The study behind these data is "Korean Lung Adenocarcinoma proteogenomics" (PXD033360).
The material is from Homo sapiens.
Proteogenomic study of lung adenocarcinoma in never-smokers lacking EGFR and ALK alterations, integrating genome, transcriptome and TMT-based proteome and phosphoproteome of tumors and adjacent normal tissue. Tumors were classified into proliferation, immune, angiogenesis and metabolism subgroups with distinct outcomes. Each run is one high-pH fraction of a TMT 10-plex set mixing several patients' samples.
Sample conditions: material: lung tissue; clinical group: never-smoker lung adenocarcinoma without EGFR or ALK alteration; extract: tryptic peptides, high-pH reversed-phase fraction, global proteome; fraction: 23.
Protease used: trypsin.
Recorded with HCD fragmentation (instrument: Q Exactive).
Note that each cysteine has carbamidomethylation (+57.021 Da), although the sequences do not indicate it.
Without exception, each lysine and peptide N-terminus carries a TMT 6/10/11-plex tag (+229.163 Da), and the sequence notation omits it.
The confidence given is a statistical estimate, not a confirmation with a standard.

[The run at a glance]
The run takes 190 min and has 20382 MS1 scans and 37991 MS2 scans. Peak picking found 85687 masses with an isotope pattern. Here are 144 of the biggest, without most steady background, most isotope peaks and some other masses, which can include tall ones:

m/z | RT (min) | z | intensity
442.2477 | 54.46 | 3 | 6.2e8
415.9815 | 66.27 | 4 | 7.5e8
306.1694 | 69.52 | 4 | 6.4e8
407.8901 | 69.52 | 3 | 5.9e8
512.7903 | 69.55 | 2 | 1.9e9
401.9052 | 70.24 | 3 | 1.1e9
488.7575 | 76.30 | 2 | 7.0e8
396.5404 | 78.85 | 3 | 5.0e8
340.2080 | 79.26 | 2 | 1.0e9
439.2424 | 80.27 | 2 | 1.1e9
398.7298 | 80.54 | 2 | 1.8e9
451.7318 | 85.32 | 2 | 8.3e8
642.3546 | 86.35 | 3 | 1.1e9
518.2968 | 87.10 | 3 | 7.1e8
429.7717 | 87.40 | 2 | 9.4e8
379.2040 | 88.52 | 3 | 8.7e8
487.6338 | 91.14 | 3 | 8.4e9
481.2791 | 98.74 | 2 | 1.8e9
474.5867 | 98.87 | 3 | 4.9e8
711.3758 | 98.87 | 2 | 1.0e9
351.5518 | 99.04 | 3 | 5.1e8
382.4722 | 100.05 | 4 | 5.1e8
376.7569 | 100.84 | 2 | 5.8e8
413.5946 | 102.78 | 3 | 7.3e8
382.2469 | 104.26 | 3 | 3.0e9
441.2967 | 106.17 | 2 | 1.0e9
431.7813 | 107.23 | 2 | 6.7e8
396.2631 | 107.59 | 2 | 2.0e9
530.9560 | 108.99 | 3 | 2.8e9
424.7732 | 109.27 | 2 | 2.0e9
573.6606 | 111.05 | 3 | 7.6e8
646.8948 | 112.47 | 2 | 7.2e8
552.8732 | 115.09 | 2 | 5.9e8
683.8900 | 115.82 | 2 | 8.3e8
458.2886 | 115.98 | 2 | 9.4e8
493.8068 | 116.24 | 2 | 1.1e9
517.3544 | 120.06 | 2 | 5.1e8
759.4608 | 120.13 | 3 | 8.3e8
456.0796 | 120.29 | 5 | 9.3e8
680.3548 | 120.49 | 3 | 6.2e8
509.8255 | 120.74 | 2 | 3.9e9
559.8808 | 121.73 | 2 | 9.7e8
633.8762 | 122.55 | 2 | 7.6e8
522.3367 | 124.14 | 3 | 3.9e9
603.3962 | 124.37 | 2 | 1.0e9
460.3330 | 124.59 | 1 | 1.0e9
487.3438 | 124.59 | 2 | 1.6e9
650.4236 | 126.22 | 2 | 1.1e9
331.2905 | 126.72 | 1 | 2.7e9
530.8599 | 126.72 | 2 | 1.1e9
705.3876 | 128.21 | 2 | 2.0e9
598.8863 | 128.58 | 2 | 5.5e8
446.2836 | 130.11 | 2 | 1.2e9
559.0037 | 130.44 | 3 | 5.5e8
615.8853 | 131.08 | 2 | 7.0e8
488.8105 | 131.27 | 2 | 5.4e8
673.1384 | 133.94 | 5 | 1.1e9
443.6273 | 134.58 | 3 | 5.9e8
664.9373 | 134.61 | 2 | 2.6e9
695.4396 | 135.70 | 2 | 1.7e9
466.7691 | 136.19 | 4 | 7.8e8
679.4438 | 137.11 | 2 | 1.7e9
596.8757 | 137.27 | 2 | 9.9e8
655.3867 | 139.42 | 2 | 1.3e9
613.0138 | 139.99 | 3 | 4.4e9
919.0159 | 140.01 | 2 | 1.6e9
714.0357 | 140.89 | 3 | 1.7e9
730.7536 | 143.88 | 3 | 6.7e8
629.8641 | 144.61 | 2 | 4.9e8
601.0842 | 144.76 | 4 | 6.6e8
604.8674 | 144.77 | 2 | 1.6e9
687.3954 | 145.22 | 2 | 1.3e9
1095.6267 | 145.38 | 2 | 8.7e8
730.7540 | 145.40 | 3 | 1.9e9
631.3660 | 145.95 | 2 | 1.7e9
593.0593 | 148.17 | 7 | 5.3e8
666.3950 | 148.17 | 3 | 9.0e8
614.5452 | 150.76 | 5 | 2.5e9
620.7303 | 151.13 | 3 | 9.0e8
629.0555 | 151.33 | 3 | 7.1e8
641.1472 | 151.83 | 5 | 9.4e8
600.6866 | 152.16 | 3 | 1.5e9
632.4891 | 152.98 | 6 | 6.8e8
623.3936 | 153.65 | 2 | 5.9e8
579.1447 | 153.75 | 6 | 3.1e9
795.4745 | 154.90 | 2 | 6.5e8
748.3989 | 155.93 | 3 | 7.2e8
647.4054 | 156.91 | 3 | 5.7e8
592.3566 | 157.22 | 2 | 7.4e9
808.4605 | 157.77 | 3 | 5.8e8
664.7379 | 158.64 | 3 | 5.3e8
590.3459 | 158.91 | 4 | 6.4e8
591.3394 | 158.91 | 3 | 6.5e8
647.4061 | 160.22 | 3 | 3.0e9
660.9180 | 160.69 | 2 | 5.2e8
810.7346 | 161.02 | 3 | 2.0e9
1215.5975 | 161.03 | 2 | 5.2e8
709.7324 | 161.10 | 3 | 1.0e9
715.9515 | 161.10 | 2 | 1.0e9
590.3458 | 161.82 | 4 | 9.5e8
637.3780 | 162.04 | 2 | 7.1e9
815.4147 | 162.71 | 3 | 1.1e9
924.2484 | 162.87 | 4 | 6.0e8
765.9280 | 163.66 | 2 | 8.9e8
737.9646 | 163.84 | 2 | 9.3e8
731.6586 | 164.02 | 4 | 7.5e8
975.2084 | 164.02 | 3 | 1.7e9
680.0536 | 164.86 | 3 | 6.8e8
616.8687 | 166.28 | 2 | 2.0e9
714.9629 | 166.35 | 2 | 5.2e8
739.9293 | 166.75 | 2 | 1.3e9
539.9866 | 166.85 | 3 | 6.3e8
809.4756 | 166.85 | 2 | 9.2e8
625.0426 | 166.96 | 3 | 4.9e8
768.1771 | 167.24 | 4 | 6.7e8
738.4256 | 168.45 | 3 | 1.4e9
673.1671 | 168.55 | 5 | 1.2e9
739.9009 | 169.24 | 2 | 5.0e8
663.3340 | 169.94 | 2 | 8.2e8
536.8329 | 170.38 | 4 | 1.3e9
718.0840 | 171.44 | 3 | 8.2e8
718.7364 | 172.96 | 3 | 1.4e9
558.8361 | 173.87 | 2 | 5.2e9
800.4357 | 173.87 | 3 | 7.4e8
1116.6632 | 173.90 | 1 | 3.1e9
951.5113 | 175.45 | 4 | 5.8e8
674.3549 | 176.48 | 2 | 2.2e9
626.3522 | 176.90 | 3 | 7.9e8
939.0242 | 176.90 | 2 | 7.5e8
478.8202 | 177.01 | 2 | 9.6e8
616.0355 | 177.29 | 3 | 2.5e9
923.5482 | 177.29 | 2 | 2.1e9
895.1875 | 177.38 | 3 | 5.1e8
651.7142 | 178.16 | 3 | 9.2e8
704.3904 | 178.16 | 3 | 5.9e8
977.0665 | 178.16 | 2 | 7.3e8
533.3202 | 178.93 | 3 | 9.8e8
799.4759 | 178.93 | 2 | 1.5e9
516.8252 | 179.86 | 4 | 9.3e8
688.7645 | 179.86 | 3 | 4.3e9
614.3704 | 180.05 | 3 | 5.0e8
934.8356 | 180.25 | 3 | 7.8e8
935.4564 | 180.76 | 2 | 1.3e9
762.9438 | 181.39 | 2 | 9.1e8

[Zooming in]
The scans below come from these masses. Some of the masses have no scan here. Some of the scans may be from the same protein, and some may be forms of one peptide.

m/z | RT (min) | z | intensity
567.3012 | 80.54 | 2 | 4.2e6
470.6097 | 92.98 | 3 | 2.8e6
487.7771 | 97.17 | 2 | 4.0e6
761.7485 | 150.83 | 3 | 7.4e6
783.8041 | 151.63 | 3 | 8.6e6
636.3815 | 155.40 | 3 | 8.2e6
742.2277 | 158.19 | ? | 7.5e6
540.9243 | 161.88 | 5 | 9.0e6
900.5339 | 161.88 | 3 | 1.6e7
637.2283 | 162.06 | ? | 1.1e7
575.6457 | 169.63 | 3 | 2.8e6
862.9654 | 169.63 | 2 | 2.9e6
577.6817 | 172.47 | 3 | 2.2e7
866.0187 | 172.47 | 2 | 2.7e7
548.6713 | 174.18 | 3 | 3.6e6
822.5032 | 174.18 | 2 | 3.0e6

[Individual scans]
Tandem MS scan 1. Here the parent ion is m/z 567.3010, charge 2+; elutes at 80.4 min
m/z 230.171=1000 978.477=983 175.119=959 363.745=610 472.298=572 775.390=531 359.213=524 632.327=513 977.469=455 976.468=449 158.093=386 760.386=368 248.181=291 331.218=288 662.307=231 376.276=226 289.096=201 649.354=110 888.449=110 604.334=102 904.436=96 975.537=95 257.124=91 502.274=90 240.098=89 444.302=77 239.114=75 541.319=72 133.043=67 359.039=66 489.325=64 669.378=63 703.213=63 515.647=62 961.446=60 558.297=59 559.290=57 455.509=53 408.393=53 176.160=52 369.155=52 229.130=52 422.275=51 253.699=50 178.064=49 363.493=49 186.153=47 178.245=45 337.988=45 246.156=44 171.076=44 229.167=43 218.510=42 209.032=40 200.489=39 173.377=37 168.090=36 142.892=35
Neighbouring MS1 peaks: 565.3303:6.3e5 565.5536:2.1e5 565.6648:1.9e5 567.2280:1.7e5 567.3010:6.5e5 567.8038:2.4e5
Sequence: ELCQQAR, 99%
Fragment matches: 133.04 -> imm(C(cam)), 158.09 -> y1-NH3, 175.12 -> y1, 229.13 -> y2-NH3, 230.17 -> intact tag, 246.16 -> y2, 257.12 -> int(QQ), 289.10 -> int(CQ), 331.22 -> a1, 359.21 -> b1, 444.30 -> a2, 472.30 -> b2, 502.27 -> y4, 558.30 -> parent-H2O++, 604.33 -> a3, 632.33 -> b3, 662.31 -> y5, 760.39 -> b4, 775.39 -> y6, 888.45 -> b5

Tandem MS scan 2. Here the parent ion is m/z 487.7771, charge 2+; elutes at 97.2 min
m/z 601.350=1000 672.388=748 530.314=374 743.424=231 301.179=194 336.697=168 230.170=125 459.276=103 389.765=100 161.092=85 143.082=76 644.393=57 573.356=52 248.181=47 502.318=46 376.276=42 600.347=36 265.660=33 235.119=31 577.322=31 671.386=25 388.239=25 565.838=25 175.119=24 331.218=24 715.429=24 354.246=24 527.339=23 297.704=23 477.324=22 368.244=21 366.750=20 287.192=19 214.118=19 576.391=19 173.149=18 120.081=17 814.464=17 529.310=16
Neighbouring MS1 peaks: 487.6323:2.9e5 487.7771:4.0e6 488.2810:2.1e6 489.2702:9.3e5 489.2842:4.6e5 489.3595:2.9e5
Sequence: GTAAAAAAAA, 99%
Fragment matches: 143.08 -> y2-H2O, 161.09 -> y2, 214.12 -> y3-H2O, 230.17 -> intact tag, 287.19 -> b1, 388.24 -> b2, 459.28 -> b3, 502.32 -> a4, 530.31 -> b4, 573.36 -> a5, 601.35 -> b5, 644.39 -> a6, 672.39 -> b6, 715.43 -> a7, 743.42 -> b7, 814.46 -> b8

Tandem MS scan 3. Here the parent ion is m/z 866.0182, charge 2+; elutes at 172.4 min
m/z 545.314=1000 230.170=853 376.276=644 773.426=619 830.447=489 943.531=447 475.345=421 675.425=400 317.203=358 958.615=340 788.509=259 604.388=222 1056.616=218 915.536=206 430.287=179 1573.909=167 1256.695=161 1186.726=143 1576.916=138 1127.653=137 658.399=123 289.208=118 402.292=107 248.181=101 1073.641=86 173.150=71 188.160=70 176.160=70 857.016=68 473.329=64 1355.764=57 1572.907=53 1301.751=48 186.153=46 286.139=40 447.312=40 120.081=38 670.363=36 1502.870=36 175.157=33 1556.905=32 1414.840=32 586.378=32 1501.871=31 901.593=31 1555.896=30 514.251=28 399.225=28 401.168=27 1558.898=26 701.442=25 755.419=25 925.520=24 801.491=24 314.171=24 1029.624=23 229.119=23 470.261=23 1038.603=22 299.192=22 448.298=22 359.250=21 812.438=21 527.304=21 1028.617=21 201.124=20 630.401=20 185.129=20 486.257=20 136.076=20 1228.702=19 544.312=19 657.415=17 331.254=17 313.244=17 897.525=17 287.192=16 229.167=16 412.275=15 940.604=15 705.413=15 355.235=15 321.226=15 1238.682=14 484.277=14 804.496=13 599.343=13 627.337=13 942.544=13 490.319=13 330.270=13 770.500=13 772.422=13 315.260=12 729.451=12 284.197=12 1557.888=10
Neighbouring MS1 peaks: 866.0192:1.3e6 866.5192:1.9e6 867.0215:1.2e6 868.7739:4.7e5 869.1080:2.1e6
Sequence: SLDLDGIIAEVK, 99%
Fragment matches: 185.13 -> int(IA), 201.12 -> int(LD-CO), 229.12 -> int(LD), 230.17 -> intact tag, 284.20 -> int(GII), 286.14 -> int(LDG), 289.21 -> a1, 314.17 -> int(IAE), 317.20 -> b1, 355.24 -> int(GIIA), 359.25 -> y1-NH3, 376.28 -> y1, 399.23 -> int(LDGI), 401.17 -> int(DLDG), 402.29 -> a2, 412.28 -> b2-H2O, 430.29 -> b2, 475.35 -> y2, 527.30 -> b3-H2O, 545.31 -> b3, 586.38 -> y3-H2O, 604.39 -> y3, 630.40 -> a4, 657.42 -> y4-H2O, 658.40 -> b4, 675.43 -> y4, 755.42 -> b5-H2O, 770.50 -> y5-H2O, 773.43 -> b5, 788.51 -> y5, 812.44 -> b6-H2O, 830.45 -> b6, 857.02 -> parent-H2O++, 901.59 -> y6, 915.54 -> a7, 925.52 -> b7-H2O, 940.60 -> y7-H2O, 943.53 -> b7, 958.62 -> y7, 1028.62 -> a8, 1029.62 -> a8 isotope, 1038.60 -> b8-H2O, 1056.62 -> b8, 1073.64 -> y8, 1127.65 -> b9, 1186.73 -> y9, 1228.70 -> a10, 1238.68 -> b10-H2O, 1256.70 -> b10, 1301.75 -> y10, 1355.76 -> b11, 1414.84 -> y11

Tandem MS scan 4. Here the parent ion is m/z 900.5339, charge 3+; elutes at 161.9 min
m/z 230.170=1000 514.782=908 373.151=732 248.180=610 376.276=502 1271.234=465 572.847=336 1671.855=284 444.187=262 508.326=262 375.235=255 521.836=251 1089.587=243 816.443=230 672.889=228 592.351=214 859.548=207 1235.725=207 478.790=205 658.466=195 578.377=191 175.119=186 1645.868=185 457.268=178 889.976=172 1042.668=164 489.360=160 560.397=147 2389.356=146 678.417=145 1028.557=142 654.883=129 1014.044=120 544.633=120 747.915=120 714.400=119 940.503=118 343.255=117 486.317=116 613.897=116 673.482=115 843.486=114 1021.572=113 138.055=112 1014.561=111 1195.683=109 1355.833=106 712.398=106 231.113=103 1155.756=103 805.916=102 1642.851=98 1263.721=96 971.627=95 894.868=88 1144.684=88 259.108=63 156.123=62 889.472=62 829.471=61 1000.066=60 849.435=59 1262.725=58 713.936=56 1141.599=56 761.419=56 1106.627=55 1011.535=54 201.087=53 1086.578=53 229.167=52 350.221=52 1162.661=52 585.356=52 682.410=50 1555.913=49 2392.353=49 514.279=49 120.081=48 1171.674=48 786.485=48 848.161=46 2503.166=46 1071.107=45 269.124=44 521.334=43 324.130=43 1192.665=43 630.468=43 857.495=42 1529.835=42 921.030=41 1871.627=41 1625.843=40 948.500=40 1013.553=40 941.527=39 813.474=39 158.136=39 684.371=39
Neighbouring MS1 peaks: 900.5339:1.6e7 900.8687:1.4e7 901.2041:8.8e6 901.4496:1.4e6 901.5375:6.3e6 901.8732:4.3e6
Sequence: AKLEAAIAEAEERGELALK, 99%
Fragment matches: 230.17 -> intact tag, 376.28 -> y1, 486.32 -> b5++, 489.36 -> y2, 508.33 -> y7++, 521.84 -> b6++, 560.40 -> y3, 572.85 -> y8++, 578.38 -> b7++, 613.90 -> b8++, 630.47 -> a2, 658.47 -> b2, 672.89 -> y10++, 673.48 -> y4, 678.42 -> b9++, 713.94 -> b10++, 829.47 -> y13++, 859.55 -> y6, 894.87 -> parent-NH3+++, 921.03 -> b13++, 971.63 -> b5, 1021.57 -> y17++, 1042.67 -> b6, 1144.68 -> y8, 1155.76 -> b7, 1162.66 -> b18++, 1355.83 -> b9, 1555.91 -> b11
Likely interfering peptide: GGLQEVAEQLELER/2 at m/z 900.49, with 175.12 -> y1, 585.36 -> b4, 714.40 -> b5, 1013.55 -> b8, 1086.58 -> y9, 1141.60 -> b9

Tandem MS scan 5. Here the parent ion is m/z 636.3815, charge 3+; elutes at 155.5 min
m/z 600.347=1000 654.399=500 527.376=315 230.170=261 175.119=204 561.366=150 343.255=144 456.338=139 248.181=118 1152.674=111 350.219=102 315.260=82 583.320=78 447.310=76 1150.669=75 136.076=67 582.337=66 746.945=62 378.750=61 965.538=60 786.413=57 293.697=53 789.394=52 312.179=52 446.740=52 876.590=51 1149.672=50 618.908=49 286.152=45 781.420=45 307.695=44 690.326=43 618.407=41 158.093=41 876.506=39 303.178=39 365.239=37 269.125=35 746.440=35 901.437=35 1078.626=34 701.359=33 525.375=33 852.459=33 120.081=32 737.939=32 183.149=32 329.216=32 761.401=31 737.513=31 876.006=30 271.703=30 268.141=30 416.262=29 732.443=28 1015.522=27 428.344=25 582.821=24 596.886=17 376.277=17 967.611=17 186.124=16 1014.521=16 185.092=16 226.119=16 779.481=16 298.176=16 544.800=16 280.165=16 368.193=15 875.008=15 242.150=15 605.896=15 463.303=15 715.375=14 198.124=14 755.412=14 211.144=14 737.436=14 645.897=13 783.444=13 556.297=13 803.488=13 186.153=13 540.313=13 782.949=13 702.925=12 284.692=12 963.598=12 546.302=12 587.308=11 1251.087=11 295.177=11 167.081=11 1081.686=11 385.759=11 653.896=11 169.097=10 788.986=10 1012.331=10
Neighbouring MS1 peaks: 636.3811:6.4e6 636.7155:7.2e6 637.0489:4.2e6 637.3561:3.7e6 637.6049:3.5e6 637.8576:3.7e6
Sequence: LLAPLRLDADPSLQR, 99%
Fragment matches: 158.09 -> y1-NH3, 167.08 -> int(PS-H2O), 169.10 -> int(AP), 175.12 -> y1, 183.15 -> int(PL-CO), 185.09 -> int(PS), 211.14 -> int(PL), 230.17 -> intact tag, 242.15 -> int(LQ), 280.17 -> int(PSL-H2O), 286.15 -> y2-NH3, 298.18 -> int(PSL), 303.18 -> y2, 315.26 -> a1, 343.26 -> b1, 416.26 -> y3, 428.34 -> a2, 447.31 -> b6++, 456.34 -> b2, 527.38 -> b3, 561.37 -> b8++, 582.34 -> y5-H2O, 583.32 -> y5-NH3, 596.89 -> b9++, 600.35 -> y5, 654.40 -> b10++, 702.93 -> b11++, 715.38 -> y6, 737.44 -> b12-H2O++, 737.51 -> b5, 746.44 -> b12++, 746.95 -> b12++ isotope, 782.95 -> y14++, 783.44 -> y14++ isotope, 786.41 -> y7, 876.59 -> b6-NH3, 901.44 -> y8, 1014.52 -> y9

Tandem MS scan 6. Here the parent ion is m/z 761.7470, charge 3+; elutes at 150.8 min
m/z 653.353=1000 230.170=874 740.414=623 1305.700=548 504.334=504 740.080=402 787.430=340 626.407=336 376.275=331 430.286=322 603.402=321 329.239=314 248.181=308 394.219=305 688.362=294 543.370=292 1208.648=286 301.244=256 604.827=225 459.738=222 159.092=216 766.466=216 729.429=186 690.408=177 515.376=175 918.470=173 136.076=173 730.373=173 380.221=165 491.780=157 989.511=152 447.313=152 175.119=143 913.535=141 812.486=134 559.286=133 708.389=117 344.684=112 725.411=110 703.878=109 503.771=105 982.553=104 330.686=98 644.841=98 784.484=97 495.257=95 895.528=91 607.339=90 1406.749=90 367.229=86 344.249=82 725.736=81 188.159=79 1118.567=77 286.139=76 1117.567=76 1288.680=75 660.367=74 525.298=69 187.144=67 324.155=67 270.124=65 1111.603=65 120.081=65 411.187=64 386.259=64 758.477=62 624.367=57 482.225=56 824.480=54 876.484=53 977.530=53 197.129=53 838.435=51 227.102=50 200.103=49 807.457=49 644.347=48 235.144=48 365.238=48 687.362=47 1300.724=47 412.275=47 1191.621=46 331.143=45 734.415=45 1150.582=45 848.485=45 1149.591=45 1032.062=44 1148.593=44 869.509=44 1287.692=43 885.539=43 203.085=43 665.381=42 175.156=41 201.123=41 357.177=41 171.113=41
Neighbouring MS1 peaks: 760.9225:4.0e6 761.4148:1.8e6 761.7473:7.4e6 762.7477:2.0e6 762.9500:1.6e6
Sequence: HTGYVMAQIDGLYVGAK isolated at M+2, 80%; alternatively HTGYVMAQ(+0.98)IDGLYVGAK isolated at M+1, 5%
Fragment matches, assuming the first: 136.08 -> imm(Y), 230.17 -> intact tag, 286.14 -> int(IDG), 331.14 -> int(MAQ), 344.68 -> b4++, 357.18 -> int(QID), 367.23 -> b1, 376.28 -> y1, 394.22 -> b5++, 430.29 -> y2-NH3, 447.31 -> y2, 459.74 -> b6++, 495.26 -> b7++, 504.33 -> y3, 525.30 -> b3, 559.29 -> b8++, 603.40 -> y4, 660.37 -> a4, 688.36 -> b4, 766.47 -> y5, 787.43 -> b5, 918.47 -> b6, 989.51 -> b7, 1117.57 -> b8, 1118.57 -> b8 isotope

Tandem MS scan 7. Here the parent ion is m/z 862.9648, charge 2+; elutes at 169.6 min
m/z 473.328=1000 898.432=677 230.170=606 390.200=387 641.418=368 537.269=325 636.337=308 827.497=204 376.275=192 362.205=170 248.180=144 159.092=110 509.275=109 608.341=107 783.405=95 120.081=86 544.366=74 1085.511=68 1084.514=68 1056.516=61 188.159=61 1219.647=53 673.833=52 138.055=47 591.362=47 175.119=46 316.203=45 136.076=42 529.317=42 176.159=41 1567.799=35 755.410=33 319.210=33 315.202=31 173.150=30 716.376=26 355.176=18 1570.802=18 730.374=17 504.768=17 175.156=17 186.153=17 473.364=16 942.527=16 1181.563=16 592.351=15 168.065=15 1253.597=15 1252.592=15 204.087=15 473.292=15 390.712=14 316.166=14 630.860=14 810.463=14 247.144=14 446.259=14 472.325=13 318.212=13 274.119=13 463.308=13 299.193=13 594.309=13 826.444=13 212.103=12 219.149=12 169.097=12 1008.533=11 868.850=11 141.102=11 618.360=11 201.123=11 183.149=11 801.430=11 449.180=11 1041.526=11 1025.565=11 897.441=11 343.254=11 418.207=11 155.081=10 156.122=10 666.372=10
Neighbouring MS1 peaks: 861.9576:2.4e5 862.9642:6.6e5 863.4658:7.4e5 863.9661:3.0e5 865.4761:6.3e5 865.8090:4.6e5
Sequence: CFVFDWPAPK, 99%
Fragment matches: 120.08 -> imm(F), 141.10 -> int(PA-CO), 159.09 -> imm(W), 169.10 -> int(PA), 219.15 -> int(FV-CO), 230.17 -> intact tag, 247.14 -> int(FV), 355.18 -> int(WPA), 362.21 -> a1, 376.28 -> y1, 390.20 -> b1, 449.18 -> int(FDW), 473.33 -> y2, 509.28 -> a2, 537.27 -> b2, 544.37 -> y3, 608.34 -> a3, 636.34 -> b3, 641.42 -> y4, 755.41 -> a4, 783.41 -> b4, 810.46 -> y5-NH3, 827.50 -> y5, 898.43 -> b5, 942.53 -> y6, 1056.52 -> a6, 1084.51 -> b6, 1085.51 -> b6 isotope, 1181.56 -> b7, 1252.59 -> b8, 1253.60 -> b8 isotope

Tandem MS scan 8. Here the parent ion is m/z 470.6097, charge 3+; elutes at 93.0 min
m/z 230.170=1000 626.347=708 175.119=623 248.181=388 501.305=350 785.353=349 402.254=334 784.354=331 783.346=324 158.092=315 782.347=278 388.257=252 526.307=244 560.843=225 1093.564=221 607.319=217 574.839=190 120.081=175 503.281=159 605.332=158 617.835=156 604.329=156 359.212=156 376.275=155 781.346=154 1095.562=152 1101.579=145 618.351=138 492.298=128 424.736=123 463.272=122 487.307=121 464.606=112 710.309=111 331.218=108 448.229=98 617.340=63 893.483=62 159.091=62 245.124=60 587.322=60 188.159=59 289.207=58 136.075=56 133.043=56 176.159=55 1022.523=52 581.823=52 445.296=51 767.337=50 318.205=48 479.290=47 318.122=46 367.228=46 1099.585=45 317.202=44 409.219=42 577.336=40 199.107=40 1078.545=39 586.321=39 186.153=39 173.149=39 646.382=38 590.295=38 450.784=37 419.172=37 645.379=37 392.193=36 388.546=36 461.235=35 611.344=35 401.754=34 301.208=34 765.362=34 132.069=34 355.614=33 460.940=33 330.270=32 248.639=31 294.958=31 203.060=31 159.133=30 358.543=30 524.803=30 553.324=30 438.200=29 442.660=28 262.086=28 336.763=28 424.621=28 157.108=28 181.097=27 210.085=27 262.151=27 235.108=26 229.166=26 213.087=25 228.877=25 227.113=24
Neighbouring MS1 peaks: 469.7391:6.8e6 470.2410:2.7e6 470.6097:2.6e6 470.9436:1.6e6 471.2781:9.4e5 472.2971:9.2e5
Sequence: ESKPTFSR, 98%
Fragment matches: 120.08 -> imm(F), 157.11 -> y1-H2O, 158.09 -> y1-NH3, 175.12 -> y1, 230.17 -> intact tag, 245.12 -> y2-NH3, 262.15 -> y2, 331.22 -> a1, 359.21 -> b1, 392.19 -> y3-NH3, 402.25 -> b3++, 409.22 -> y3, 450.78 -> b4++, 464.61 -> parent-H2O+++, 492.30 -> b5-H2O++, 501.31 -> b5++, 526.31 -> y7++, 574.84 -> b6++, 590.30 -> y5-NH3, 607.32 -> y5, 618.35 -> b7++

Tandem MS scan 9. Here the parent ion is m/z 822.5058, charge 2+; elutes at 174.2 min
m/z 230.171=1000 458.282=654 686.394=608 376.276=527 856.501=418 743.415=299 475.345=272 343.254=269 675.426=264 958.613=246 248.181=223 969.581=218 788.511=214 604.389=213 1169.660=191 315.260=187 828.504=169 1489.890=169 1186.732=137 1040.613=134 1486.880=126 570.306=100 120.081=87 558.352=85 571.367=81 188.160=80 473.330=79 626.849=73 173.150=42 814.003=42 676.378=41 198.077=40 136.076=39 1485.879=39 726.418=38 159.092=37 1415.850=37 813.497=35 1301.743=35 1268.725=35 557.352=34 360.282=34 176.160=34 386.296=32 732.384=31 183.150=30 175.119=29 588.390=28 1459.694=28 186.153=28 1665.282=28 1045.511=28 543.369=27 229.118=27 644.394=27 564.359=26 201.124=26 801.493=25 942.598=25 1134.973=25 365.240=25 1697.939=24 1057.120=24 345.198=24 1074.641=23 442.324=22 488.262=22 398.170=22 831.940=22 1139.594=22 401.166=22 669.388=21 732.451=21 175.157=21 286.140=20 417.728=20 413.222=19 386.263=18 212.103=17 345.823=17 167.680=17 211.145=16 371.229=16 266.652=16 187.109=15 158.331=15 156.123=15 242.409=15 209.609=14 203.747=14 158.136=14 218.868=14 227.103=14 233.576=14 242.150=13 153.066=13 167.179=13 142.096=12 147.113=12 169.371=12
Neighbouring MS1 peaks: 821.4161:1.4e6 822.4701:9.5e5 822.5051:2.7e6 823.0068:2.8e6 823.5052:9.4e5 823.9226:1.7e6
Relative to scan 3, this peptide measures about 87.02 Da lighter. The peaks in common include scan 3's y1, y2, y3, y4, y5, y7, y9 and y10. Moved by the same mass: that scan's b2 to 343.25 (b1 here), b3 to 458.28 (b2 here), b4 to 571.37 (b3 here), b5 to 686.39 (b4 here), b6 to 743.42 (b5 here).
Sequence: LDLDGIIAEVK, 99%
Fragment matches: 201.12 -> int(DL-CO), 229.12 -> int(DL), 230.17 -> intact tag, 286.14 -> int(LDG), 315.26 -> a1, 343.25 -> b1, 376.28 -> y1, 401.17 -> int(DLDG), 458.28 -> b2, 475.35 -> y2, 543.37 -> a3, 571.37 -> b3, 604.39 -> y3, 675.43 -> y4, 686.39 -> b4, 743.42 -> b5, 788.51 -> y5, 813.50 -> parent-H2O++, 814.00 -> parent-H2O++ isotope, 828.50 -> a6, 856.50 -> b6, 958.61 -> y7, 969.58 -> b7, 1040.61 -> b8, 1169.66 -> b9, 1186.73 -> y9, 1268.73 -> b10, 1301.74 -> y10

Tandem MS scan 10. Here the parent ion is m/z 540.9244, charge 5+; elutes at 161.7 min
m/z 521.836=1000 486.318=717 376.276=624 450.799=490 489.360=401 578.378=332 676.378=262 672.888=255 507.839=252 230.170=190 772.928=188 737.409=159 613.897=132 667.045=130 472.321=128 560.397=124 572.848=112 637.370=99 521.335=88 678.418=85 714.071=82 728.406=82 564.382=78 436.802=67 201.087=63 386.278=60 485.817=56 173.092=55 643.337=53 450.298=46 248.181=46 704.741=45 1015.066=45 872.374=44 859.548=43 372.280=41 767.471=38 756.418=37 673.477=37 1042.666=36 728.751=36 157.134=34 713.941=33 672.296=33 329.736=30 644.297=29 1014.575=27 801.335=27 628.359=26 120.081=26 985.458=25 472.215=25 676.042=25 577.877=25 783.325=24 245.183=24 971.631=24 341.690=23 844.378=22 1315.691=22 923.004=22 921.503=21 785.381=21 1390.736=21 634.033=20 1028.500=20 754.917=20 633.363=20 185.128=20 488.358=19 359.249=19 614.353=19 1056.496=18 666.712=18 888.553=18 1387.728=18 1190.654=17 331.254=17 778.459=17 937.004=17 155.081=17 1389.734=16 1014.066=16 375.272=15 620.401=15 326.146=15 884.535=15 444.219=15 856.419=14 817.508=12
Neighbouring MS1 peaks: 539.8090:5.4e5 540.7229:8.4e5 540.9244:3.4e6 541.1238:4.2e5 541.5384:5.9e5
Sequence: AKLEAAIAEAEERGELALK isolated at M+1, 99%
Fragment matches: 157.13 -> int(AI-CO), 173.09 -> int(EA-CO), 185.13 -> int(AI), 201.09 -> int(EA), 230.17 -> intact tag, 245.18 -> y2++, 329.74 -> b2++, 359.25 -> y1-NH3, 376.28 -> y1, 386.28 -> b3++, 450.80 -> b4++, 472.22 -> int(EERG), 486.32 -> b5++, 489.36 -> y2, 521.84 -> b6++, 560.40 -> y3, 572.85 -> y8++, 578.38 -> b7++, 613.90 -> b8++, 614.35 -> b13+++, 628.36 -> y9-H2O++, 633.36 -> b14+++, 637.37 -> y9++, 672.89 -> y10++, 673.48 -> y4, 676.38 -> b15+++, 678.42 -> b9++, 713.94 -> b10++, 714.07 -> b16+++, 728.41 -> y11-H2O++, 737.41 -> y11++, 772.93 -> y12++, 778.46 -> b11++, 859.55 -> y6, 971.63 -> b5, 1014.07 -> b15++, 1014.58 -> b15++ isotope, 1042.67 -> b6

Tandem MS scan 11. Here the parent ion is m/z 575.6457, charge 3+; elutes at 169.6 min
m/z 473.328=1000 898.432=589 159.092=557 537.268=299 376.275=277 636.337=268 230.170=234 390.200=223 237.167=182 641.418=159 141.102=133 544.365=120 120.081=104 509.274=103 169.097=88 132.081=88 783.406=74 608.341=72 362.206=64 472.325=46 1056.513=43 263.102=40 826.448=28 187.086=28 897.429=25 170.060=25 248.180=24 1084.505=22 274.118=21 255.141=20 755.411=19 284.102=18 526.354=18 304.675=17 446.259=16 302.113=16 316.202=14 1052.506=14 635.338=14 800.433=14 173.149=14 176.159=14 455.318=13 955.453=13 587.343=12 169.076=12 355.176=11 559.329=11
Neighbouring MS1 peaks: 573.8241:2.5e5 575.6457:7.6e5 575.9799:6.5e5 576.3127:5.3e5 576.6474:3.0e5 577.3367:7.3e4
Same neutral mass as scan 7, at another charge and at about the same time. Recurring here: scan 7's b3, b4, b5, b6, y1, y2, y3 and y4.
Sequence: CFVFDWPAPK, 99%
Fragment matches: 120.08 -> imm(F), 141.10 -> int(PA-CO), 159.09 -> imm(W), 169.10 -> int(PA), 230.17 -> intact tag, 237.17 -> y2++, 263.10 -> int(FD), 274.12 -> int(DW-CO), 302.11 -> int(DW), 355.18 -> int(WPA), 362.21 -> a1, 376.28 -> y1, 390.20 -> b1, 455.32 -> y2-H2O, 473.33 -> y2, 509.27 -> a2, 526.35 -> y3-H2O, 537.27 -> b2, 544.37 -> y3, 608.34 -> a3, 636.34 -> b3, 641.42 -> y4, 755.41 -> a4, 783.41 -> b4, 898.43 -> b5, 1056.51 -> a6, 1084.51 -> b6

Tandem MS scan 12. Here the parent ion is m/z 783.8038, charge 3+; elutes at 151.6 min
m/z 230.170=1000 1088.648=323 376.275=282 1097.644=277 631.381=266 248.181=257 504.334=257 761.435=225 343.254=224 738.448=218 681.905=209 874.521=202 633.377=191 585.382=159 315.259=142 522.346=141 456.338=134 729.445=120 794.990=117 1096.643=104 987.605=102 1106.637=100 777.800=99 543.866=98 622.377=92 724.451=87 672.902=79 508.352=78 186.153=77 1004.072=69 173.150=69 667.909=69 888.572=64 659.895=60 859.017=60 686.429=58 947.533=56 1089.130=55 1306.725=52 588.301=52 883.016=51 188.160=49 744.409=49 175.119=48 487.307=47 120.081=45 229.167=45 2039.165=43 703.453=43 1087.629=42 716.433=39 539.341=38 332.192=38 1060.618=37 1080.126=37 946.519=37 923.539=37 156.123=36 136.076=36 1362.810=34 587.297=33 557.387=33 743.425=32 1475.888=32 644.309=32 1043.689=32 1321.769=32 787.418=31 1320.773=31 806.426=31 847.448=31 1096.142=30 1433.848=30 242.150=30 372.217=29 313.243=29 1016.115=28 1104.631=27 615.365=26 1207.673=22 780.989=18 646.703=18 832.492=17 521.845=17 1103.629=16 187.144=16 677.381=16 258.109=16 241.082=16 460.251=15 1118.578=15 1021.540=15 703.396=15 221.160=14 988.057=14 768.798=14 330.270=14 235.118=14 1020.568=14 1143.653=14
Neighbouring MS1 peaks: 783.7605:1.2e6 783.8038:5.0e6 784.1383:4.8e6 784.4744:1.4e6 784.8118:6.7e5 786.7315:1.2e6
Sequence: LLETKW(+31.99)TLLQEQK, 90%
Fragment matches: 230.17 -> intact tag, 242.15 -> int(LQ), 258.11 -> int(QE), 315.26 -> a1, 343.25 -> b1, 372.22 -> y4-H2O++, 376.28 -> y1, 456.34 -> b2, 487.31 -> y2-NH3, 504.33 -> y2, 522.35 -> b5++, 557.39 -> a3, 585.38 -> b3, 615.37 -> y3-H2O, 622.38 -> b6-H2O++, 631.38 -> b6++, 633.38 -> y3, 672.90 -> b7-H2O++, 677.38 -> int(TKW(+31.99)), 681.91 -> b7++, 686.43 -> b4, 729.45 -> b8-H2O++, 738.45 -> b8++, 743.43 -> y4-H2O, 744.41 -> y4-NH3, 761.44 -> y4, 777.80 -> parent-H2O+++, 794.99 -> b9++, 806.43 -> int(ETKW(+31.99)), 832.49 -> y9++, 859.02 -> b10++, 874.52 -> y5, 883.02 -> y10++, 923.54 -> b11++, 947.53 -> y11++, 987.61 -> y6, 1004.07 -> y12++, 1043.69 -> b5, 1088.65 -> y7, 1306.73 -> y8, 1362.81 -> b7, 1475.89 -> b8

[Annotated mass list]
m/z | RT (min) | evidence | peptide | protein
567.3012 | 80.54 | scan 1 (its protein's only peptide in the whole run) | ELCQQAR | SULF1 (rests on one peptide)
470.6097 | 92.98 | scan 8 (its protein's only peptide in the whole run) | ESKPTFSR | SLAMF6 (rests on one peptide)
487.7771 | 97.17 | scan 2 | GTAAAAAAAA | RPL14 (or a close relative)
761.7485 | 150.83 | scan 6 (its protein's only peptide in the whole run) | HTGYVMAQIDGLYVGAK isolated at M+2 (uncertain) | PLBD1 (rests on one peptide)
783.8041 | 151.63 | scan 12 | LLETKW(+31.99)TLLQEQK | KRT7 (or a close relative)
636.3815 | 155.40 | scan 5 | LLAPLRLDADPSLQR | KRT7 (or a close relative)
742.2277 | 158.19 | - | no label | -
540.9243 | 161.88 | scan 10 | AKLEAAIAEAEERGELALK isolated at M+1 | KRT7 (or a close relative)
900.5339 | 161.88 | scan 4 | AKLEAAIAEAEERGELALK | KRT7 (or a close relative)
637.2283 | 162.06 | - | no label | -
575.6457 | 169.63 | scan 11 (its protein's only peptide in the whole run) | CFVFDWPAPK | GBP2 (rests on one peptide)
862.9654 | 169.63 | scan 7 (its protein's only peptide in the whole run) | CFVFDWPAPK | GBP2 (rests on one peptide)
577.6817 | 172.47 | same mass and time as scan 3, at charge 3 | SLDLDGIIAEVK | KRT7 (or a close relative)
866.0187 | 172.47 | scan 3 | SLDLDGIIAEVK | KRT7 (or a close relative)
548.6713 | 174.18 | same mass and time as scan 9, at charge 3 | LDLDGIIAEVK | KRT7 (or a close relative)
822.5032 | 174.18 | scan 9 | LDLDGIIAEVK | KRT7 (or a close relative)

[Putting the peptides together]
- Scans 3, 4, 5, 9, 10 and 12: 5 peptides of Keratin, type II cytoskeletal 7 (KRT7, P08729). These scans cover residues 72-86, 118-130, 254-265 and 330-348 of its 469 residues.